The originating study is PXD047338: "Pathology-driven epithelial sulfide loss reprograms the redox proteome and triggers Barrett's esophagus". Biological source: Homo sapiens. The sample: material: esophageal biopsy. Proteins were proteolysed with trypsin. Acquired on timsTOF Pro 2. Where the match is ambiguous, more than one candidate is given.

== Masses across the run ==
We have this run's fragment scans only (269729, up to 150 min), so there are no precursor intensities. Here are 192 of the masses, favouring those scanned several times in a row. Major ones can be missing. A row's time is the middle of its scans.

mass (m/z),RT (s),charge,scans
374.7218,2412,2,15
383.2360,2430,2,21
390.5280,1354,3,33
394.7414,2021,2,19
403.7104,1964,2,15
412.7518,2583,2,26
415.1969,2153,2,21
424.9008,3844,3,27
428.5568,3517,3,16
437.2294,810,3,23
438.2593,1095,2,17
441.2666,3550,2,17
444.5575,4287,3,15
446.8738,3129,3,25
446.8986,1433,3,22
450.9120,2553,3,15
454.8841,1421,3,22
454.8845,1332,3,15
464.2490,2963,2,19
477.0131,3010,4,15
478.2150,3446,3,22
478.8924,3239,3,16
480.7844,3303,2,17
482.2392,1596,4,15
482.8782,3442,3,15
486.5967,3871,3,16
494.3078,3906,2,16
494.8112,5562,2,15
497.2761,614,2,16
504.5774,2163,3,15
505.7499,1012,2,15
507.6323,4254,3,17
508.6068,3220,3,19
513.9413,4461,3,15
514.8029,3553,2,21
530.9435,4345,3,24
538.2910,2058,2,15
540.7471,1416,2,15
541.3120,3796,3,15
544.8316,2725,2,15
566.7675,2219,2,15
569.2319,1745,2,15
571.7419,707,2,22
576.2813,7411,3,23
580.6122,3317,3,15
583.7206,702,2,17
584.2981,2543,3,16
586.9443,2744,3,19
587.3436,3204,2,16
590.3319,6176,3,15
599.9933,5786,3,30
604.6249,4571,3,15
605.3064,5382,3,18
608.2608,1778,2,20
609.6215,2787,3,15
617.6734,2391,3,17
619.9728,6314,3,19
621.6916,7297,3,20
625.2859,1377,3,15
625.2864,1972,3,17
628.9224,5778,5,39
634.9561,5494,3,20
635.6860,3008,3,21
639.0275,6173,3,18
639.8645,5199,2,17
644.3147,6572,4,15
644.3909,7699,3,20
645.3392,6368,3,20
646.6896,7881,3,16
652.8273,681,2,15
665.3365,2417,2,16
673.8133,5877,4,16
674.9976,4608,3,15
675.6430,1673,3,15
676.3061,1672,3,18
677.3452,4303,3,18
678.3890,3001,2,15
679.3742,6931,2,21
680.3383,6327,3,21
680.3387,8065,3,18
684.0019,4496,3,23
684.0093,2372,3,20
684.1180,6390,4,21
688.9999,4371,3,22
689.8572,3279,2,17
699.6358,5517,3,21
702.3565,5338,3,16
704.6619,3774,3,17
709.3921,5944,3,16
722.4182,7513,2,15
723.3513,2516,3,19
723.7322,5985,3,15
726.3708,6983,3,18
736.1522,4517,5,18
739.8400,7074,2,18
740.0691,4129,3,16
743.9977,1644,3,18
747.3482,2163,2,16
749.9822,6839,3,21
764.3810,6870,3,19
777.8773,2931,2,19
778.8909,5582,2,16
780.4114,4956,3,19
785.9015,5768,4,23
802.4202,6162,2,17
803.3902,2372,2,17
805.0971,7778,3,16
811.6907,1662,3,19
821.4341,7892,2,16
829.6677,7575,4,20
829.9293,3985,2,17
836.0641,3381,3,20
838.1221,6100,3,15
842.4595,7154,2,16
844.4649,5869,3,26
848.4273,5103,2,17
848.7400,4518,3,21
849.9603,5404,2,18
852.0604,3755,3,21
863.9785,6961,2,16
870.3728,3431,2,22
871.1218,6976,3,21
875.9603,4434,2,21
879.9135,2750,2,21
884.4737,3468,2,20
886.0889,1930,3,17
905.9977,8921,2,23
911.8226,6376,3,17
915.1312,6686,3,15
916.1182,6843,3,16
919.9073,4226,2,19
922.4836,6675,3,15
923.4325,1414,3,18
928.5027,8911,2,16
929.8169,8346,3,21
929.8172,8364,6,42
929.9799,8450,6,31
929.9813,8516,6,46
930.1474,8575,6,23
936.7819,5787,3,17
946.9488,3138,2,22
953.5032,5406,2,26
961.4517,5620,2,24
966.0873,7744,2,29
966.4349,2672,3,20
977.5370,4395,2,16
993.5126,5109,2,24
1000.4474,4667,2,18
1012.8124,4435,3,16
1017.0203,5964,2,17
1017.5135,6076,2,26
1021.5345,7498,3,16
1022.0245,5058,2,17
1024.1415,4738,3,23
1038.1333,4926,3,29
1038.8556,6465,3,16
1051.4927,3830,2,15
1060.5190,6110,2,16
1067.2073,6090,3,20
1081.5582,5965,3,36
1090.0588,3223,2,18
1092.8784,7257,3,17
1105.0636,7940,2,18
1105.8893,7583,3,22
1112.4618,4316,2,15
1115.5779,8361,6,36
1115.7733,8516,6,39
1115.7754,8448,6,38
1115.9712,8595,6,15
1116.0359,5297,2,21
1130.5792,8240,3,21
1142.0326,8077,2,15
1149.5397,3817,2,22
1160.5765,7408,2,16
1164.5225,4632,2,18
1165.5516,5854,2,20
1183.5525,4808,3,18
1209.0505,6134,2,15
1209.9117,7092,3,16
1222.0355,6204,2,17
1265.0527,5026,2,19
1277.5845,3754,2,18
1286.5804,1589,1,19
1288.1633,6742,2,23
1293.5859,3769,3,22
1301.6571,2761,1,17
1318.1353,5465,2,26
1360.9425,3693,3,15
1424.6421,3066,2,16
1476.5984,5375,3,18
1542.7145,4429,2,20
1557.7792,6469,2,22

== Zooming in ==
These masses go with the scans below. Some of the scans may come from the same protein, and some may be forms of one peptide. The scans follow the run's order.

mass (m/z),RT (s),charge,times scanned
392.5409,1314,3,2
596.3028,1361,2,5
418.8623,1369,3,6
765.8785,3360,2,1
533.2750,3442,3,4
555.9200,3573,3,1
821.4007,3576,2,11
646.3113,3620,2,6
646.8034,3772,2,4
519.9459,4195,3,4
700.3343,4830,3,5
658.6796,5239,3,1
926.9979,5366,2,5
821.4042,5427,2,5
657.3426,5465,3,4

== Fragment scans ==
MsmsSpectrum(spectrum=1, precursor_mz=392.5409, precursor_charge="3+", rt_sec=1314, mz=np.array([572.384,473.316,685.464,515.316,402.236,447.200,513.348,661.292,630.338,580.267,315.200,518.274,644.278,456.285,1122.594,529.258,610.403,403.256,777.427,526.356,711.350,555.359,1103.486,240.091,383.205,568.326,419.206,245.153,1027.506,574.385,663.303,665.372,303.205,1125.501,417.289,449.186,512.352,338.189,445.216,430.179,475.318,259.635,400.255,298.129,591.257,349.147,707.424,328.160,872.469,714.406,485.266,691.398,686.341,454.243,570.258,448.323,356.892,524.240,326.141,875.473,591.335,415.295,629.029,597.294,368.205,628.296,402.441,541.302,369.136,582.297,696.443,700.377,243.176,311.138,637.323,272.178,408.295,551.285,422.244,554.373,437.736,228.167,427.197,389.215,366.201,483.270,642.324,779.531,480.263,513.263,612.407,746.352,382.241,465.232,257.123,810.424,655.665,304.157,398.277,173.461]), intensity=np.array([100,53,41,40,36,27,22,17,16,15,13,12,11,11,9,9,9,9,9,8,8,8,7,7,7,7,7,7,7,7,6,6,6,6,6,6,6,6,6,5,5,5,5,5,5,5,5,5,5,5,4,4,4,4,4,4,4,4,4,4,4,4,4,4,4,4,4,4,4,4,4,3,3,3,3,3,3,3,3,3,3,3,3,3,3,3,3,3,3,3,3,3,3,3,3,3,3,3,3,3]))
Fragment annotation: {"315.200": "y3", "402.236": "y4", "419.206": "a4", "430.179": "b4-NH3", "447.200": "b4", "515.316": "y5", "597.294": "b6-CH4SO", "630.338": "y6", "661.292": "b6"}
Peptide call: M(ox)KGNVDISAPK
Posterior probability: 0.99
Other contenders: none in contention
Protein: Neuroblast differentiation-associated protein AHNAK (AHNAK, Q09666)

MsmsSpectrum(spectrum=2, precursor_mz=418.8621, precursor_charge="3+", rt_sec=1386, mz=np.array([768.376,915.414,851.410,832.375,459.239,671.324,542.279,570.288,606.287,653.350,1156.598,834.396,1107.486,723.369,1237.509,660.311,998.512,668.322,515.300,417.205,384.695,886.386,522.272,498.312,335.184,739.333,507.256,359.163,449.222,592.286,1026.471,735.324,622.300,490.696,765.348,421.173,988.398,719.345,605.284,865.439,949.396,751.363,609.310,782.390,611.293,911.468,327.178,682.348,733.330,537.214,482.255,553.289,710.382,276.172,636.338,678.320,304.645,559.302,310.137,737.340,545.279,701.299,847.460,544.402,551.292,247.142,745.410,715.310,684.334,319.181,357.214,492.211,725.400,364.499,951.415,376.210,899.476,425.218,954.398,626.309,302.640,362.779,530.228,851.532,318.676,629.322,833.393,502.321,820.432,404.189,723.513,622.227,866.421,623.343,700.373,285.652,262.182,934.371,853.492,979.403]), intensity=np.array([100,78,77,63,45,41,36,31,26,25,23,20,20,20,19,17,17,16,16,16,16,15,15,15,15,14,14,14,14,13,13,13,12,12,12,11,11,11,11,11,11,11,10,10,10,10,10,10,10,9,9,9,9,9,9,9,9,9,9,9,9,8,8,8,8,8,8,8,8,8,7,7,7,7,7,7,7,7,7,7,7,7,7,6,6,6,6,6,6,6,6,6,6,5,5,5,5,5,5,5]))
Fragment annotation: {"276.172": "b2", "359.163": "y5-H2O++", "459.239": "y3", "542.279": "y4-CH4SO", "606.287": "y4", "671.324": "y5-CH4SO", "735.324": "y5", "768.376": "y6-CH4SO", "832.375": "y6", "915.414": "y7-CH4SO", "979.403": "y7", "1107.486": "y8"}
Peptide call: FKM(ox)PEM(ox)HFR
Posterior probability: 0.90
Other contenders: none in contention
Protein: Neuroblast differentiation-associated protein AHNAK (AHNAK, Q09666)

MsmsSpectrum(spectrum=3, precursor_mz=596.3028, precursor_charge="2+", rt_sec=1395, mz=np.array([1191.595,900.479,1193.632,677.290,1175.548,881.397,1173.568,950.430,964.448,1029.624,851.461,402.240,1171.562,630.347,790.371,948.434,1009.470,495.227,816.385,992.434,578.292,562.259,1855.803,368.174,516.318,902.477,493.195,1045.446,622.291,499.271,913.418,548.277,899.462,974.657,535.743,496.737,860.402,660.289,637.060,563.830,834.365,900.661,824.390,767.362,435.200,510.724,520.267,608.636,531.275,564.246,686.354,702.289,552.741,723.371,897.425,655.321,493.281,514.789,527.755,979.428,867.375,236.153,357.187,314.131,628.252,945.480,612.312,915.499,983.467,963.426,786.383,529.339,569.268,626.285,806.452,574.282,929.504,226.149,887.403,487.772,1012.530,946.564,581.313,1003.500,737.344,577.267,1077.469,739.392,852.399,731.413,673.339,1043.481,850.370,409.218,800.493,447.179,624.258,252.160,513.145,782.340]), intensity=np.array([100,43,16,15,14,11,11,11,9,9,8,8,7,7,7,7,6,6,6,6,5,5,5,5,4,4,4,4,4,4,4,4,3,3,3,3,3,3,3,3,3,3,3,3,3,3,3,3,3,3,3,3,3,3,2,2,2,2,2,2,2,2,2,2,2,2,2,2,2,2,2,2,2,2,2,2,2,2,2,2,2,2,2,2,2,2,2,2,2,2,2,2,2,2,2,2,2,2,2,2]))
Against scan 1, this peptide measures about 15.99 Da heavier. Recurring here: that scan's y4 and y6. Shifted by that mass: that scan's b6 to 677.290.
Fragment annotation: {"402.240": "y4", "514.789": "y10++", "562.259": "b5", "630.347": "y6", "677.290": "b6", "790.371": "b7", "900.479": "y9", "948.434": "b9", "1191.595": "precursor"}
Peptide call: M(diox)KGNVDISAPK
Posterior probability: 0.90
Other contenders: none in contention
Protein: Neuroblast differentiation-associated protein AHNAK (AHNAK, Q09666)

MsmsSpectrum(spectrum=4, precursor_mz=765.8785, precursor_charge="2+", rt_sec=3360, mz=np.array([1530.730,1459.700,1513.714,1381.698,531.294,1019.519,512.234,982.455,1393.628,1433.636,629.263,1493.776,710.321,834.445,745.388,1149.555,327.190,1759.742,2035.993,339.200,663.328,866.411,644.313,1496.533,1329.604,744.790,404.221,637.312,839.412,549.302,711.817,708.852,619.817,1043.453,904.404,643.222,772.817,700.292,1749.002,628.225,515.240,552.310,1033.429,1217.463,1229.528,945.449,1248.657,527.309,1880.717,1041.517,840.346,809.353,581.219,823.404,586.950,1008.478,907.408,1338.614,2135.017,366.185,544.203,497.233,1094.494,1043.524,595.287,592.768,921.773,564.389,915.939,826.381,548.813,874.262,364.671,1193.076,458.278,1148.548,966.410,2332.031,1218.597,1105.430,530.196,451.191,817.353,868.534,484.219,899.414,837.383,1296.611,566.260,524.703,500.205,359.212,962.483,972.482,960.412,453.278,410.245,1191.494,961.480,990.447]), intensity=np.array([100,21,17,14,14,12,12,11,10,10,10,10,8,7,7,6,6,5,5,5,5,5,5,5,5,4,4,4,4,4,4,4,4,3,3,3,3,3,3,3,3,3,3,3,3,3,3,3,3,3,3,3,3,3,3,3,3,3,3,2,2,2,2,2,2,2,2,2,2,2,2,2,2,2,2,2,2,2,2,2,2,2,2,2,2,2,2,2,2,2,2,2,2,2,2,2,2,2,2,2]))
Fragment annotation: -
Peptide call: not identified

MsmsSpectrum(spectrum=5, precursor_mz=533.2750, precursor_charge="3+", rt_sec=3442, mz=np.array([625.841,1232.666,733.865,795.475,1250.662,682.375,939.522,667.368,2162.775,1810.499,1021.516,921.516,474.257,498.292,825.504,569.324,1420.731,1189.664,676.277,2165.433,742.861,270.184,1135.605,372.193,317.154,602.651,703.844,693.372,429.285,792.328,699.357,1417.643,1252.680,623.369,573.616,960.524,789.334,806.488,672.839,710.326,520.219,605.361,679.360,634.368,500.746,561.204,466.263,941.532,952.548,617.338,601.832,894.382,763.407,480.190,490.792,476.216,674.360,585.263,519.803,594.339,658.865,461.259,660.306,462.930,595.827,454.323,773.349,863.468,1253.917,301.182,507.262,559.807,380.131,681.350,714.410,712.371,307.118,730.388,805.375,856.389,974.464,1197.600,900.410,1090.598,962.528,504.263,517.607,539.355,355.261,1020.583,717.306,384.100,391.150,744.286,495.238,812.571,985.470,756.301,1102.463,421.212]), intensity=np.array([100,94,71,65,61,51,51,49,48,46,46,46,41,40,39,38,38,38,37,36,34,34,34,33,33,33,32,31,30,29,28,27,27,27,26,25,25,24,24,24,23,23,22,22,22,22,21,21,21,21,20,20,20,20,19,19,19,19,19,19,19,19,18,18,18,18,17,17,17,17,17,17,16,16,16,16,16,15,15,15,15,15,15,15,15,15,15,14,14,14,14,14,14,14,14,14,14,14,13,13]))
Fragment annotation: -
Peptide call: unidentified

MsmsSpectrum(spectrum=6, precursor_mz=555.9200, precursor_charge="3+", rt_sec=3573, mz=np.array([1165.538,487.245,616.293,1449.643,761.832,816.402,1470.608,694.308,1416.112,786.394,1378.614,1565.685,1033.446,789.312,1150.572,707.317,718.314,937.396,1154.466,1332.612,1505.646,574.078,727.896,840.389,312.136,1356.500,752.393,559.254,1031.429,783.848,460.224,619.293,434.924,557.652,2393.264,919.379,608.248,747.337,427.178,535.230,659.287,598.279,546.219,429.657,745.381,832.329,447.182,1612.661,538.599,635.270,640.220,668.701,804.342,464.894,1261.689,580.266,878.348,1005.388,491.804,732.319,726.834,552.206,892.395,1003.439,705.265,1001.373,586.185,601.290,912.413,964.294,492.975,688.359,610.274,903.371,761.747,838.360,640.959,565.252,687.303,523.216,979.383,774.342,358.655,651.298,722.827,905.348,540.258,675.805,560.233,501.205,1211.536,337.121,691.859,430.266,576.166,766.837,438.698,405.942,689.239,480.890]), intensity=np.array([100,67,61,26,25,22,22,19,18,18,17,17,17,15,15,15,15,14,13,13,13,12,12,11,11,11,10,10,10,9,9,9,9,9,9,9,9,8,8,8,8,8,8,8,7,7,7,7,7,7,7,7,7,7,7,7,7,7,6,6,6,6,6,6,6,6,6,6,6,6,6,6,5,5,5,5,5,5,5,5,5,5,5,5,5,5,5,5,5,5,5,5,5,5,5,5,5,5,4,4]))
Fragment annotation: {"487.245": "y5", "580.266": "b6-H2O", "598.279": "b6", "610.274": "y12-NH3++", "616.293": "y6", "675.805": "y13++", "783.848": "y15++", "816.402": "y8", "832.329": "b8-H2O", "919.379": "b9-H2O", "937.396": "b9", "1033.446": "b10-NH3", "1165.538": "y11", "1332.612": "y13-H2O"}
Peptide call: VDTNAPDLSLEGPEGK with an aluminium ion in place of three protons (+23.958 Da) (unlocalised)
Posterior probability: 0.90
Other contenders: none in contention
Protein: Neuroblast differentiation-associated protein AHNAK (AHNAK, Q09666)

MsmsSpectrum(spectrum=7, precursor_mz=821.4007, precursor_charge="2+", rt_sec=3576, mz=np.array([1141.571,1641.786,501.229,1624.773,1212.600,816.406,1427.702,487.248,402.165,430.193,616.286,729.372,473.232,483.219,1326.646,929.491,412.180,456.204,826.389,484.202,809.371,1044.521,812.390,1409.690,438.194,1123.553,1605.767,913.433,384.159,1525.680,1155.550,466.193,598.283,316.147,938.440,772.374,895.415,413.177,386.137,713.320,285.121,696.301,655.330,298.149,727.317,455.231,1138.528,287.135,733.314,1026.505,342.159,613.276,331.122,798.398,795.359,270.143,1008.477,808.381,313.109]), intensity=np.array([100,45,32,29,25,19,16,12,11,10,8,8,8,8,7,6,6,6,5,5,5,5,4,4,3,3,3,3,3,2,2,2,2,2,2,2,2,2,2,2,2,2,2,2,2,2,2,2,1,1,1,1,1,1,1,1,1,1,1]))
Relative to scan 6, this peptide measures about 23.95 Da lighter. Shared peaks include scan 6's b6, y5, y6 and y8. Shifted by that mass: that scan's b9 to 913.433, y11 to 1141.571.
Fragment annotation: {"287.135": "int(TNA)", "316.147": "b3", "331.122": "int(DTN)", "412.180": "b4-H2O", "430.193": "b4", "473.232": "a5", "483.219": "b5-H2O", "484.202": "b5-NH3", "487.248": "y5", "501.229": "b5", "598.283": "b6", "616.286": "y6", "655.330": "int(PDLSLE)", "713.320": "b7", "729.372": "y7", "798.398": "y8-H2O", "808.381": "b8-H2O", "809.371": "b8-NH3", "812.390": "precursor-H2O++", "816.406": "y8", "826.389": "b8", "895.415": "b9-H2O", "913.433": "b9", "929.491": "y9", "1026.505": "b10", "1044.521": "y10", "1123.553": "y11-H2O", "1138.528": "b11-NH3", "1141.571": "y11", "1155.550": "b11", "1212.600": "y12", "1326.646": "y13", "1409.690": "y14-H2O", "1427.702": "y14", "1525.680": "y15-NH3", "1641.786": "precursor"}
Peptide call: VDTNAPDLSLEGPEGK
Posterior probability: 0.99
Other contenders: none in contention
Protein: Neuroblast differentiation-associated protein AHNAK (AHNAK, Q09666)

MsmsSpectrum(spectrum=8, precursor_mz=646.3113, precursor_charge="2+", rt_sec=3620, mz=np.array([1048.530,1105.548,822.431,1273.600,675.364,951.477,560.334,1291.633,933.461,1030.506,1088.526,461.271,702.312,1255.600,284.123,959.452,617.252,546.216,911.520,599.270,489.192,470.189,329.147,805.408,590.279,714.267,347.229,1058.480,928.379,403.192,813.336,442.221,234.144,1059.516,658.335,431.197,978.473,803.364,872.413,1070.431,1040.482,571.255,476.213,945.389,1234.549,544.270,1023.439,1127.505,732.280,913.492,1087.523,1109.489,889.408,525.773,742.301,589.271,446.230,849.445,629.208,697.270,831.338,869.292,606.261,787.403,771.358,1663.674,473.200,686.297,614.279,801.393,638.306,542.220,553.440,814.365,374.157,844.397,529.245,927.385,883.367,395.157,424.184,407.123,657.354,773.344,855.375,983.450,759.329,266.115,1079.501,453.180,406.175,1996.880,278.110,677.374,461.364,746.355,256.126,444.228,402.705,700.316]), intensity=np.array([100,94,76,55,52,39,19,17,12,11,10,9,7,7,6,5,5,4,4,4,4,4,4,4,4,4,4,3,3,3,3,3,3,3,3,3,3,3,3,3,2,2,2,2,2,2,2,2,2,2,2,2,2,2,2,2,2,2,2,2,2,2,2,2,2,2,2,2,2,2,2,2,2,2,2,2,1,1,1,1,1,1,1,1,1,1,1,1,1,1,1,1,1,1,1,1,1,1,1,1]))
Fragment annotation: {"234.144": "y2", "266.115": "int(EGP-H2O)", "284.123": "int(EGP)", "329.147": "int(DVN)", "347.229": "y3", "461.271": "y4", "470.189": "b5", "476.213": "int(FDVN)", "544.270": "y10-H2O++", "560.334": "y5", "617.252": "b6", "657.354": "y6-H2O", "658.335": "y6-NH3", "675.364": "y6", "714.267": "b7-H2O", "732.280": "b7", "805.408": "y7-NH3", "813.336": "b8-H2O", "822.431": "y7", "831.338": "b8", "927.385": "b9-H2O", "928.379": "b9-NH3", "933.461": "y8-H2O", "945.389": "b9", "951.477": "y8", "1030.506": "y9-H2O", "1040.482": "b10-H2O", "1048.530": "y9", "1058.480": "b10", "1087.523": "y10-H2O", "1088.526": "y10-NH3", "1105.548": "y10", "1127.505": "b11-H2O"}
Peptide call: GEGPEFDVNLSK
Posterior probability: 0.99
Other contenders: none in contention
Protein: Neuroblast differentiation-associated protein AHNAK (AHNAK, Q09666)

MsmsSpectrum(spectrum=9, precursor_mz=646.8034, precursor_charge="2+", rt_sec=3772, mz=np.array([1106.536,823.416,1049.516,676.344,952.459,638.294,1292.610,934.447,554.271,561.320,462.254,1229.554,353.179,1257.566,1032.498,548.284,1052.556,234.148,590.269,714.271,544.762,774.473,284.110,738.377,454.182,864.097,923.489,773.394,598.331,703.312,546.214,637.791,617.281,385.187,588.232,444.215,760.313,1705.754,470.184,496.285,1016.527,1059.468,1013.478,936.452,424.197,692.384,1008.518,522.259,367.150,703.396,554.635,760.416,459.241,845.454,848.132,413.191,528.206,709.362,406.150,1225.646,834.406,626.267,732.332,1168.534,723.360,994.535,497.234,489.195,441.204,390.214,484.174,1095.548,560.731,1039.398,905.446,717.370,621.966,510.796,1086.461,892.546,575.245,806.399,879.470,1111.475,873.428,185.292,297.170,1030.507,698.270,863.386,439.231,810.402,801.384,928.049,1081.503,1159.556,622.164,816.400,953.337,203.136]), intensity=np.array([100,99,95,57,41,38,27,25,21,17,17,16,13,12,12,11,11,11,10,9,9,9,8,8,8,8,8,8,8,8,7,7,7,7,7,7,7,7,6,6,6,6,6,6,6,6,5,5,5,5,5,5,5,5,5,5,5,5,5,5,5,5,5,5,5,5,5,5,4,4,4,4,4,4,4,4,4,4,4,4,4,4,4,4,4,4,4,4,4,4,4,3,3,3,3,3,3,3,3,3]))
Relative to scan 8, the neutral mass is about 0.98 Da heavier. Shared peaks include scan 8's b5 and y2. Moved by the same mass: that scan's b10 to 1059.468, y4 to 462.254, y5 to 561.320, y6 to 676.344, y7 to 823.416.
Fragment annotation: {"234.148": "y2", "462.254": "y4", "470.184": "b5", "489.195": "int(PEFD)", "544.762": "y10-H2O++", "561.320": "y5", "637.791": "precursor-H2O++", "638.294": "precursor-NH3++", "676.344": "y6", "714.271": "b7-H2O", "806.399": "y7-NH3", "823.416": "y7", "934.447": "y8-H2O", "952.459": "y8", "1032.498": "y9-NH3", "1049.516": "y9", "1059.468": "b10", "1106.536": "y10"}
Peptide call: GEGPEFDVN(deam)LSK
Posterior probability: 0.95
Other contenders: none in contention
Protein: Neuroblast differentiation-associated protein AHNAK (AHNAK, Q09666)

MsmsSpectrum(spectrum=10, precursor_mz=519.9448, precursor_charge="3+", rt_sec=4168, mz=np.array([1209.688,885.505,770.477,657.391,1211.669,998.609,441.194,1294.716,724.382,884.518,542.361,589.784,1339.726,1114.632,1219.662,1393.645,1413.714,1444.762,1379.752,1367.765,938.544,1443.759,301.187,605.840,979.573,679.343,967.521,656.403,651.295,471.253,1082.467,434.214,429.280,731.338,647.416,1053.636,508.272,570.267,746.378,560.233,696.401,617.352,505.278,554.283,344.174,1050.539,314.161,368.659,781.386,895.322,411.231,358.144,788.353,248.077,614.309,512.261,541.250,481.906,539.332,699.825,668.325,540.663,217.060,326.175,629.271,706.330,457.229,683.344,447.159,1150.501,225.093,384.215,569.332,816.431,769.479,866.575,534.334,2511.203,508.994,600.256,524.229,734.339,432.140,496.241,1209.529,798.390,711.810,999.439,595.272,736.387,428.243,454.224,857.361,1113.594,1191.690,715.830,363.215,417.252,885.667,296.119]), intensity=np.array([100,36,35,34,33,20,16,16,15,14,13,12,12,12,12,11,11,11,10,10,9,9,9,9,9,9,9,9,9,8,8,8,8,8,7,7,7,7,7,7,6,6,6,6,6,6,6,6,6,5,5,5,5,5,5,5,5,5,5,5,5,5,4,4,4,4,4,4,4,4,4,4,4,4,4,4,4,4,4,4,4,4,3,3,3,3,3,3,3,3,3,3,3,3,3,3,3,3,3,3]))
Fragment annotation: -
Peptide call: unassigned

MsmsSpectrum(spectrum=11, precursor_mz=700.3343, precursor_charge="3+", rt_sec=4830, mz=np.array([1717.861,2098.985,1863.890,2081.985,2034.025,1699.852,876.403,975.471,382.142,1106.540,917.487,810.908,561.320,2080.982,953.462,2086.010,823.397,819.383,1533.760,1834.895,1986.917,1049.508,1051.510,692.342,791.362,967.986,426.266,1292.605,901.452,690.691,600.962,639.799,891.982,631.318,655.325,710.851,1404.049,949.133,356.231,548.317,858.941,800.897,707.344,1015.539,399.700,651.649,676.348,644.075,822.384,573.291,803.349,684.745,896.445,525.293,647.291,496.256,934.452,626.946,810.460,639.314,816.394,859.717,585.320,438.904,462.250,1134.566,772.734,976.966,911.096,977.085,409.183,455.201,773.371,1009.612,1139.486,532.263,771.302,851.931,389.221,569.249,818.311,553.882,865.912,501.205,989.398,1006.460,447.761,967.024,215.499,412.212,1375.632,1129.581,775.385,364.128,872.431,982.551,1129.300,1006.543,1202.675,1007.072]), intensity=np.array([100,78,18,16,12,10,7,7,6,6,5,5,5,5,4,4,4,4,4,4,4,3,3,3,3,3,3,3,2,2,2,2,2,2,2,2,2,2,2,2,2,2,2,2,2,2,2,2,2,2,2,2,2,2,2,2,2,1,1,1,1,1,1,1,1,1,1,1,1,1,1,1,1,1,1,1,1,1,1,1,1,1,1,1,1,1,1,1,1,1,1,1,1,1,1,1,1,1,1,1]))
Relative to scan 9, this peptide measures about 806.39 Da heavier. The peaks in common include scan 9's y4, y5, y6, y9 and y10.
Fragment annotation: {"364.128": "b3-H2O", "382.142": "b3", "412.212": "y7++", "462.250": "y4", "561.320": "y5", "573.291": "y16+++", "676.348": "y6", "710.851": "y13++", "810.908": "y15++", "819.383": "b15++", "934.452": "y8-H2O", "975.471": "b9-H2O", "976.966": "b18++", "1049.508": "y9", "1106.540": "y10", "1292.605": "y12", "1533.760": "y14", "1699.852": "y16-H2O", "1717.861": "y16", "2098.985": "precursor"}
Peptide call: FSM(ox)PSLKGEGPEFDVN(deam)LSK
Posterior probability: 0.85
Other contenders: none in contention
Protein: Neuroblast differentiation-associated protein AHNAK (AHNAK, Q09666)

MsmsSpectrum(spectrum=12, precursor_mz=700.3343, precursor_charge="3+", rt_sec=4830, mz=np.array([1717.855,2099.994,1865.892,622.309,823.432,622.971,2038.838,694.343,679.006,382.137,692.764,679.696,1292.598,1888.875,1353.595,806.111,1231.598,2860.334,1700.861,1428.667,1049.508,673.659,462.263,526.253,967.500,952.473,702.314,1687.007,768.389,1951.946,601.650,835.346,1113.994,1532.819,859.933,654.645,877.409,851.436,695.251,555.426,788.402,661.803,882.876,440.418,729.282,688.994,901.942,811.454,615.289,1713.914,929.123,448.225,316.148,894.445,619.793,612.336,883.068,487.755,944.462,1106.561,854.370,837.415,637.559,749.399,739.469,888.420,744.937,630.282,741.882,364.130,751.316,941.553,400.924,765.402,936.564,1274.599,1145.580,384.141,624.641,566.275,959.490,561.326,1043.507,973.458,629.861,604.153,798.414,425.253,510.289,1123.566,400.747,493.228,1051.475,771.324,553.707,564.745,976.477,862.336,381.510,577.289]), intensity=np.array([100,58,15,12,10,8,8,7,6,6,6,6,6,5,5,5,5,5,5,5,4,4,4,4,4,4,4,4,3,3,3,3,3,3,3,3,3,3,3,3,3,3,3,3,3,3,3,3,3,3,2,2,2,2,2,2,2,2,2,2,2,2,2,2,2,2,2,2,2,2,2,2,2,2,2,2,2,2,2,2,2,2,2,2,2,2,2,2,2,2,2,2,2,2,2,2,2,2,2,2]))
Same precursor as scan 11 and at about the same time. Shared peaks include that scan's b3, y5, y9, y10, y12 and y16.
Fragment annotation: {"364.130": "b3-H2O", "382.137": "b3", "462.263": "y4", "561.326": "y5", "612.336": "int(PSLKGE)", "622.309": "y17+++", "630.282": "b12-NH3++", "679.006": "precursor-CH4SO+++", "694.343": "precursor-H2O+++", "823.432": "y7", "952.473": "y8", "976.477": "y18++", "1049.508": "y9", "1106.561": "y10", "1274.599": "y12-H2O", "1292.598": "y12", "1700.861": "y16-NH3", "1717.855": "y16", "1865.892": "b17", "1951.946": "y18"}
Peptide call: FSM(ox)PSLKGEGPEFDVN(deam)LSK
Posterior probability: 0.90
Other contenders: none in contention
Protein: Neuroblast differentiation-associated protein AHNAK (AHNAK, Q09666)

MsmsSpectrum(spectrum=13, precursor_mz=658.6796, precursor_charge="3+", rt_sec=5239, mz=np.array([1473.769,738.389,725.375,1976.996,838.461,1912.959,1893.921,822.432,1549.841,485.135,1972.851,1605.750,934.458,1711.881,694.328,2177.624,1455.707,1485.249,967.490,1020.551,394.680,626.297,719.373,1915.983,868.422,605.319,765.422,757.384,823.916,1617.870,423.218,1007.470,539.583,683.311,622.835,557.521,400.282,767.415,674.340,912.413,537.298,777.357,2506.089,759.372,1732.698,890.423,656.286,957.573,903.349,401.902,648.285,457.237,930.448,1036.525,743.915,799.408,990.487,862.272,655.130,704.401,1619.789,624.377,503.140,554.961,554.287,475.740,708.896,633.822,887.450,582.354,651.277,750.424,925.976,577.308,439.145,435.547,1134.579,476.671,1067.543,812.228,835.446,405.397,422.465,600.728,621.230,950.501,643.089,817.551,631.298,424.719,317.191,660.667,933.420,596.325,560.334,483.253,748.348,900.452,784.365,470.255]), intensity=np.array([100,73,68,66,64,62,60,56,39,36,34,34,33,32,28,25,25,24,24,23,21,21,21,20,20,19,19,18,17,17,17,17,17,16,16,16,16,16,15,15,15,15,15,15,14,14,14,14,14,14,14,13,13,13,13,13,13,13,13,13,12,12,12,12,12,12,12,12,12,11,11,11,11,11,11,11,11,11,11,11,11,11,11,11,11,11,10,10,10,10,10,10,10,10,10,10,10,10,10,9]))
Fragment annotation: -
Peptide call: not identified

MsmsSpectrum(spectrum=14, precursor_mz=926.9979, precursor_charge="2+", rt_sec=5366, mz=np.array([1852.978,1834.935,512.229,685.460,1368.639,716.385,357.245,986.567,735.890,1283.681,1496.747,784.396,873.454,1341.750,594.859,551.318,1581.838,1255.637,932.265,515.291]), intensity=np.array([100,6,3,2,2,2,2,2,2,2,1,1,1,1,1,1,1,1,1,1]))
Fragment annotation: {"357.245": "y3", "512.229": "b5", "685.460": "y6", "735.890": "y13++", "986.567": "y8", "1341.750": "y12", "1368.639": "b13", "1496.747": "b14", "1852.978": "precursor"}
Peptide call: APDVEGQGLDWSLKIPK
Posterior probability: 0.90
Other contenders: none in contention
Protein: Neuroblast differentiation-associated protein AHNAK (AHNAK, Q09666)

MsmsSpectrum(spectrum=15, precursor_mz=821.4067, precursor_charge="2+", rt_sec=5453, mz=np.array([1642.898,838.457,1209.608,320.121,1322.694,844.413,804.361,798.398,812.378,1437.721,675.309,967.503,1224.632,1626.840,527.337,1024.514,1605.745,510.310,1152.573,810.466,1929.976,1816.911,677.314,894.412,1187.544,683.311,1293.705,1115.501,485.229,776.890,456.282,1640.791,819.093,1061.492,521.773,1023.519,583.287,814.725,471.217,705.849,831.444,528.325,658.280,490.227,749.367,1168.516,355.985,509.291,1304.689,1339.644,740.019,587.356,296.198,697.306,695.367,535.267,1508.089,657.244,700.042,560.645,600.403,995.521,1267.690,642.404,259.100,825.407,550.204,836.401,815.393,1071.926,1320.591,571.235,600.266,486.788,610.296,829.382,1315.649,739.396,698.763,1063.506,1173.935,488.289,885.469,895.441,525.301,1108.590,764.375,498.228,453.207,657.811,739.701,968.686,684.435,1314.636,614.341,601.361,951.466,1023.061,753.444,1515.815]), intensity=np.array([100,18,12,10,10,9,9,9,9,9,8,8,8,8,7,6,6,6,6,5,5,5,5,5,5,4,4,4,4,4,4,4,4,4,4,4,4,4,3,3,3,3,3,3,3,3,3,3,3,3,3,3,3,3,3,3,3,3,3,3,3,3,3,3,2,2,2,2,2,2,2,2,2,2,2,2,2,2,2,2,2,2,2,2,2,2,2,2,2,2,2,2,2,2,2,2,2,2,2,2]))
Fragment annotation: {"320.121": "y2", "456.282": "b4", "490.227": "y4", "600.266": "y5-H2O", "657.811": "y12++", "658.280": "y6-NH3", "675.309": "y6", "705.849": "y13-NH3++", "739.396": "b7", "804.361": "y7", "810.466": "a8", "838.457": "b8", "967.503": "b9", "1024.514": "b10", "1115.501": "y10", "1152.573": "b11", "1168.516": "y11-H2O", "1209.608": "b12", "1304.689": "b13-H2O", "1314.636": "y12", "1315.649": "y12 M+1", "1322.694": "b13", "1437.721": "b14"}
Peptide call: VDIKAPDVEGQGLDW
Posterior probability: 0.99
Other contenders: none in contention
Protein: Neuroblast differentiation-associated protein AHNAK (AHNAK, Q09666)

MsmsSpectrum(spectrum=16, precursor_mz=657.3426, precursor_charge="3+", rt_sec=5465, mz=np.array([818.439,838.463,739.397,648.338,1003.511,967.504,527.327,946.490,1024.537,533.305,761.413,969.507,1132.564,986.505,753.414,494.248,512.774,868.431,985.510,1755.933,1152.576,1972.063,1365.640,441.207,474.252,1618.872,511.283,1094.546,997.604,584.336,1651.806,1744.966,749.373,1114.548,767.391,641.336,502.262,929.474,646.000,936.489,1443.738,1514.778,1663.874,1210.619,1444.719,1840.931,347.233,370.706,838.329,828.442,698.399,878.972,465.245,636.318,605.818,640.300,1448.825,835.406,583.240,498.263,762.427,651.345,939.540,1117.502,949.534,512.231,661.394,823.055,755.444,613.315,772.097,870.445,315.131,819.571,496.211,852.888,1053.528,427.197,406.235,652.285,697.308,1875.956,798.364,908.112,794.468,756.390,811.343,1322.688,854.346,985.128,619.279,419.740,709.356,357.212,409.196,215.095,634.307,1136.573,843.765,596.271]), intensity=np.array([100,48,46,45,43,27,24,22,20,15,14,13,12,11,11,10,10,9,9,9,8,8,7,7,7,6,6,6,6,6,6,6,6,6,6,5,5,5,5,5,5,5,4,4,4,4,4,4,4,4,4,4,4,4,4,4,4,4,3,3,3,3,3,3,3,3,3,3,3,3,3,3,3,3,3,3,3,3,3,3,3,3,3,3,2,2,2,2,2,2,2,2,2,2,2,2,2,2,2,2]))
Compared with scan 15, the neutral mass is about 328.21 Da heavier. Recurring here: that scan's b7, b8, b9, b10, b11 and b13. Shifted by that mass: scan 15's y2 to 648.338 (y5 here), y4 to 818.439 (y7 here), y6 to 1003.511 (y9 here), y7 to 1132.564 (y10 here), y10 to 1443.738 (y13 here).
Fragment annotation: {"315.131": "int(EGQ)", "347.233": "y3", "357.212": "int(DIK)", "419.740": "b8++", "465.245": "y8-NH3++", "502.262": "y9++", "512.774": "b10++", "527.327": "b5", "533.305": "y4", "648.338": "y5", "651.345": "precursor-H2O+++", "739.397": "b7", "749.373": "y14-NH3++", "761.413": "y6", "818.439": "y7", "838.463": "b8", "929.474": "y8-NH3", "946.490": "y8", "967.504": "b9", "985.510": "y9-H2O", "986.505": "y9-NH3", "1003.511": "y9", "1024.537": "b10", "1114.548": "y10-H2O", "1132.564": "y10", "1152.576": "b11", "1322.688": "b13", "1443.738": "y13", "1514.778": "y14", "1755.933": "y16"}
Peptide call: VDIKAPDVEGQGLDWSLK
Posterior probability: 0.99
Other contenders: none in contention
Protein: Neuroblast differentiation-associated protein AHNAK (AHNAK, Q09666)

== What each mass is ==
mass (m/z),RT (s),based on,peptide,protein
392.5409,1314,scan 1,M(ox)KGNVDISAPK,AHNAK
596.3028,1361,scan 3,M(diox)KGNVDISAPK,AHNAK
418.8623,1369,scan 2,FKM(ox)PEM(ox)HFR,AHNAK
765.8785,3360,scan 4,unknown,-
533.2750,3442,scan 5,unknown,-
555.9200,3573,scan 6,VDTNAPDLSLEGPEGK + an aluminium ion in place of three protons (+23.958 Da) (site open),AHNAK
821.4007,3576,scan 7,VDTNAPDLSLEGPEGK,AHNAK
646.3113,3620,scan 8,GEGPEFDVNLSK,AHNAK
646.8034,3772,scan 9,GEGPEFDVN(deam)LSK,AHNAK
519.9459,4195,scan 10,unknown,-
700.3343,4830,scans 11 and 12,FSM(ox)PSLKGEGPEFDVN(deam)LSK,AHNAK
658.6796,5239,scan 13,unknown,-
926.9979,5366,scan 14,APDVEGQGLDWSLKIPK,AHNAK
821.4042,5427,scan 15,VDIKAPDVEGQGLDW,AHNAK
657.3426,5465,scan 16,VDIKAPDVEGQGLDWSLK,AHNAK

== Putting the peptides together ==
- Scans 1, 2, 3, 6, 7, 8, 9, 11, 12, 14, 15 and 16: 8 peptides of Neuroblast differentiation-associated protein AHNAK (AHNAK, Q09666). These scans cover residues 1006-1024, 1034-1049, 1055-1063, 1081-1091 and 1108-1128 of its 5890 residues.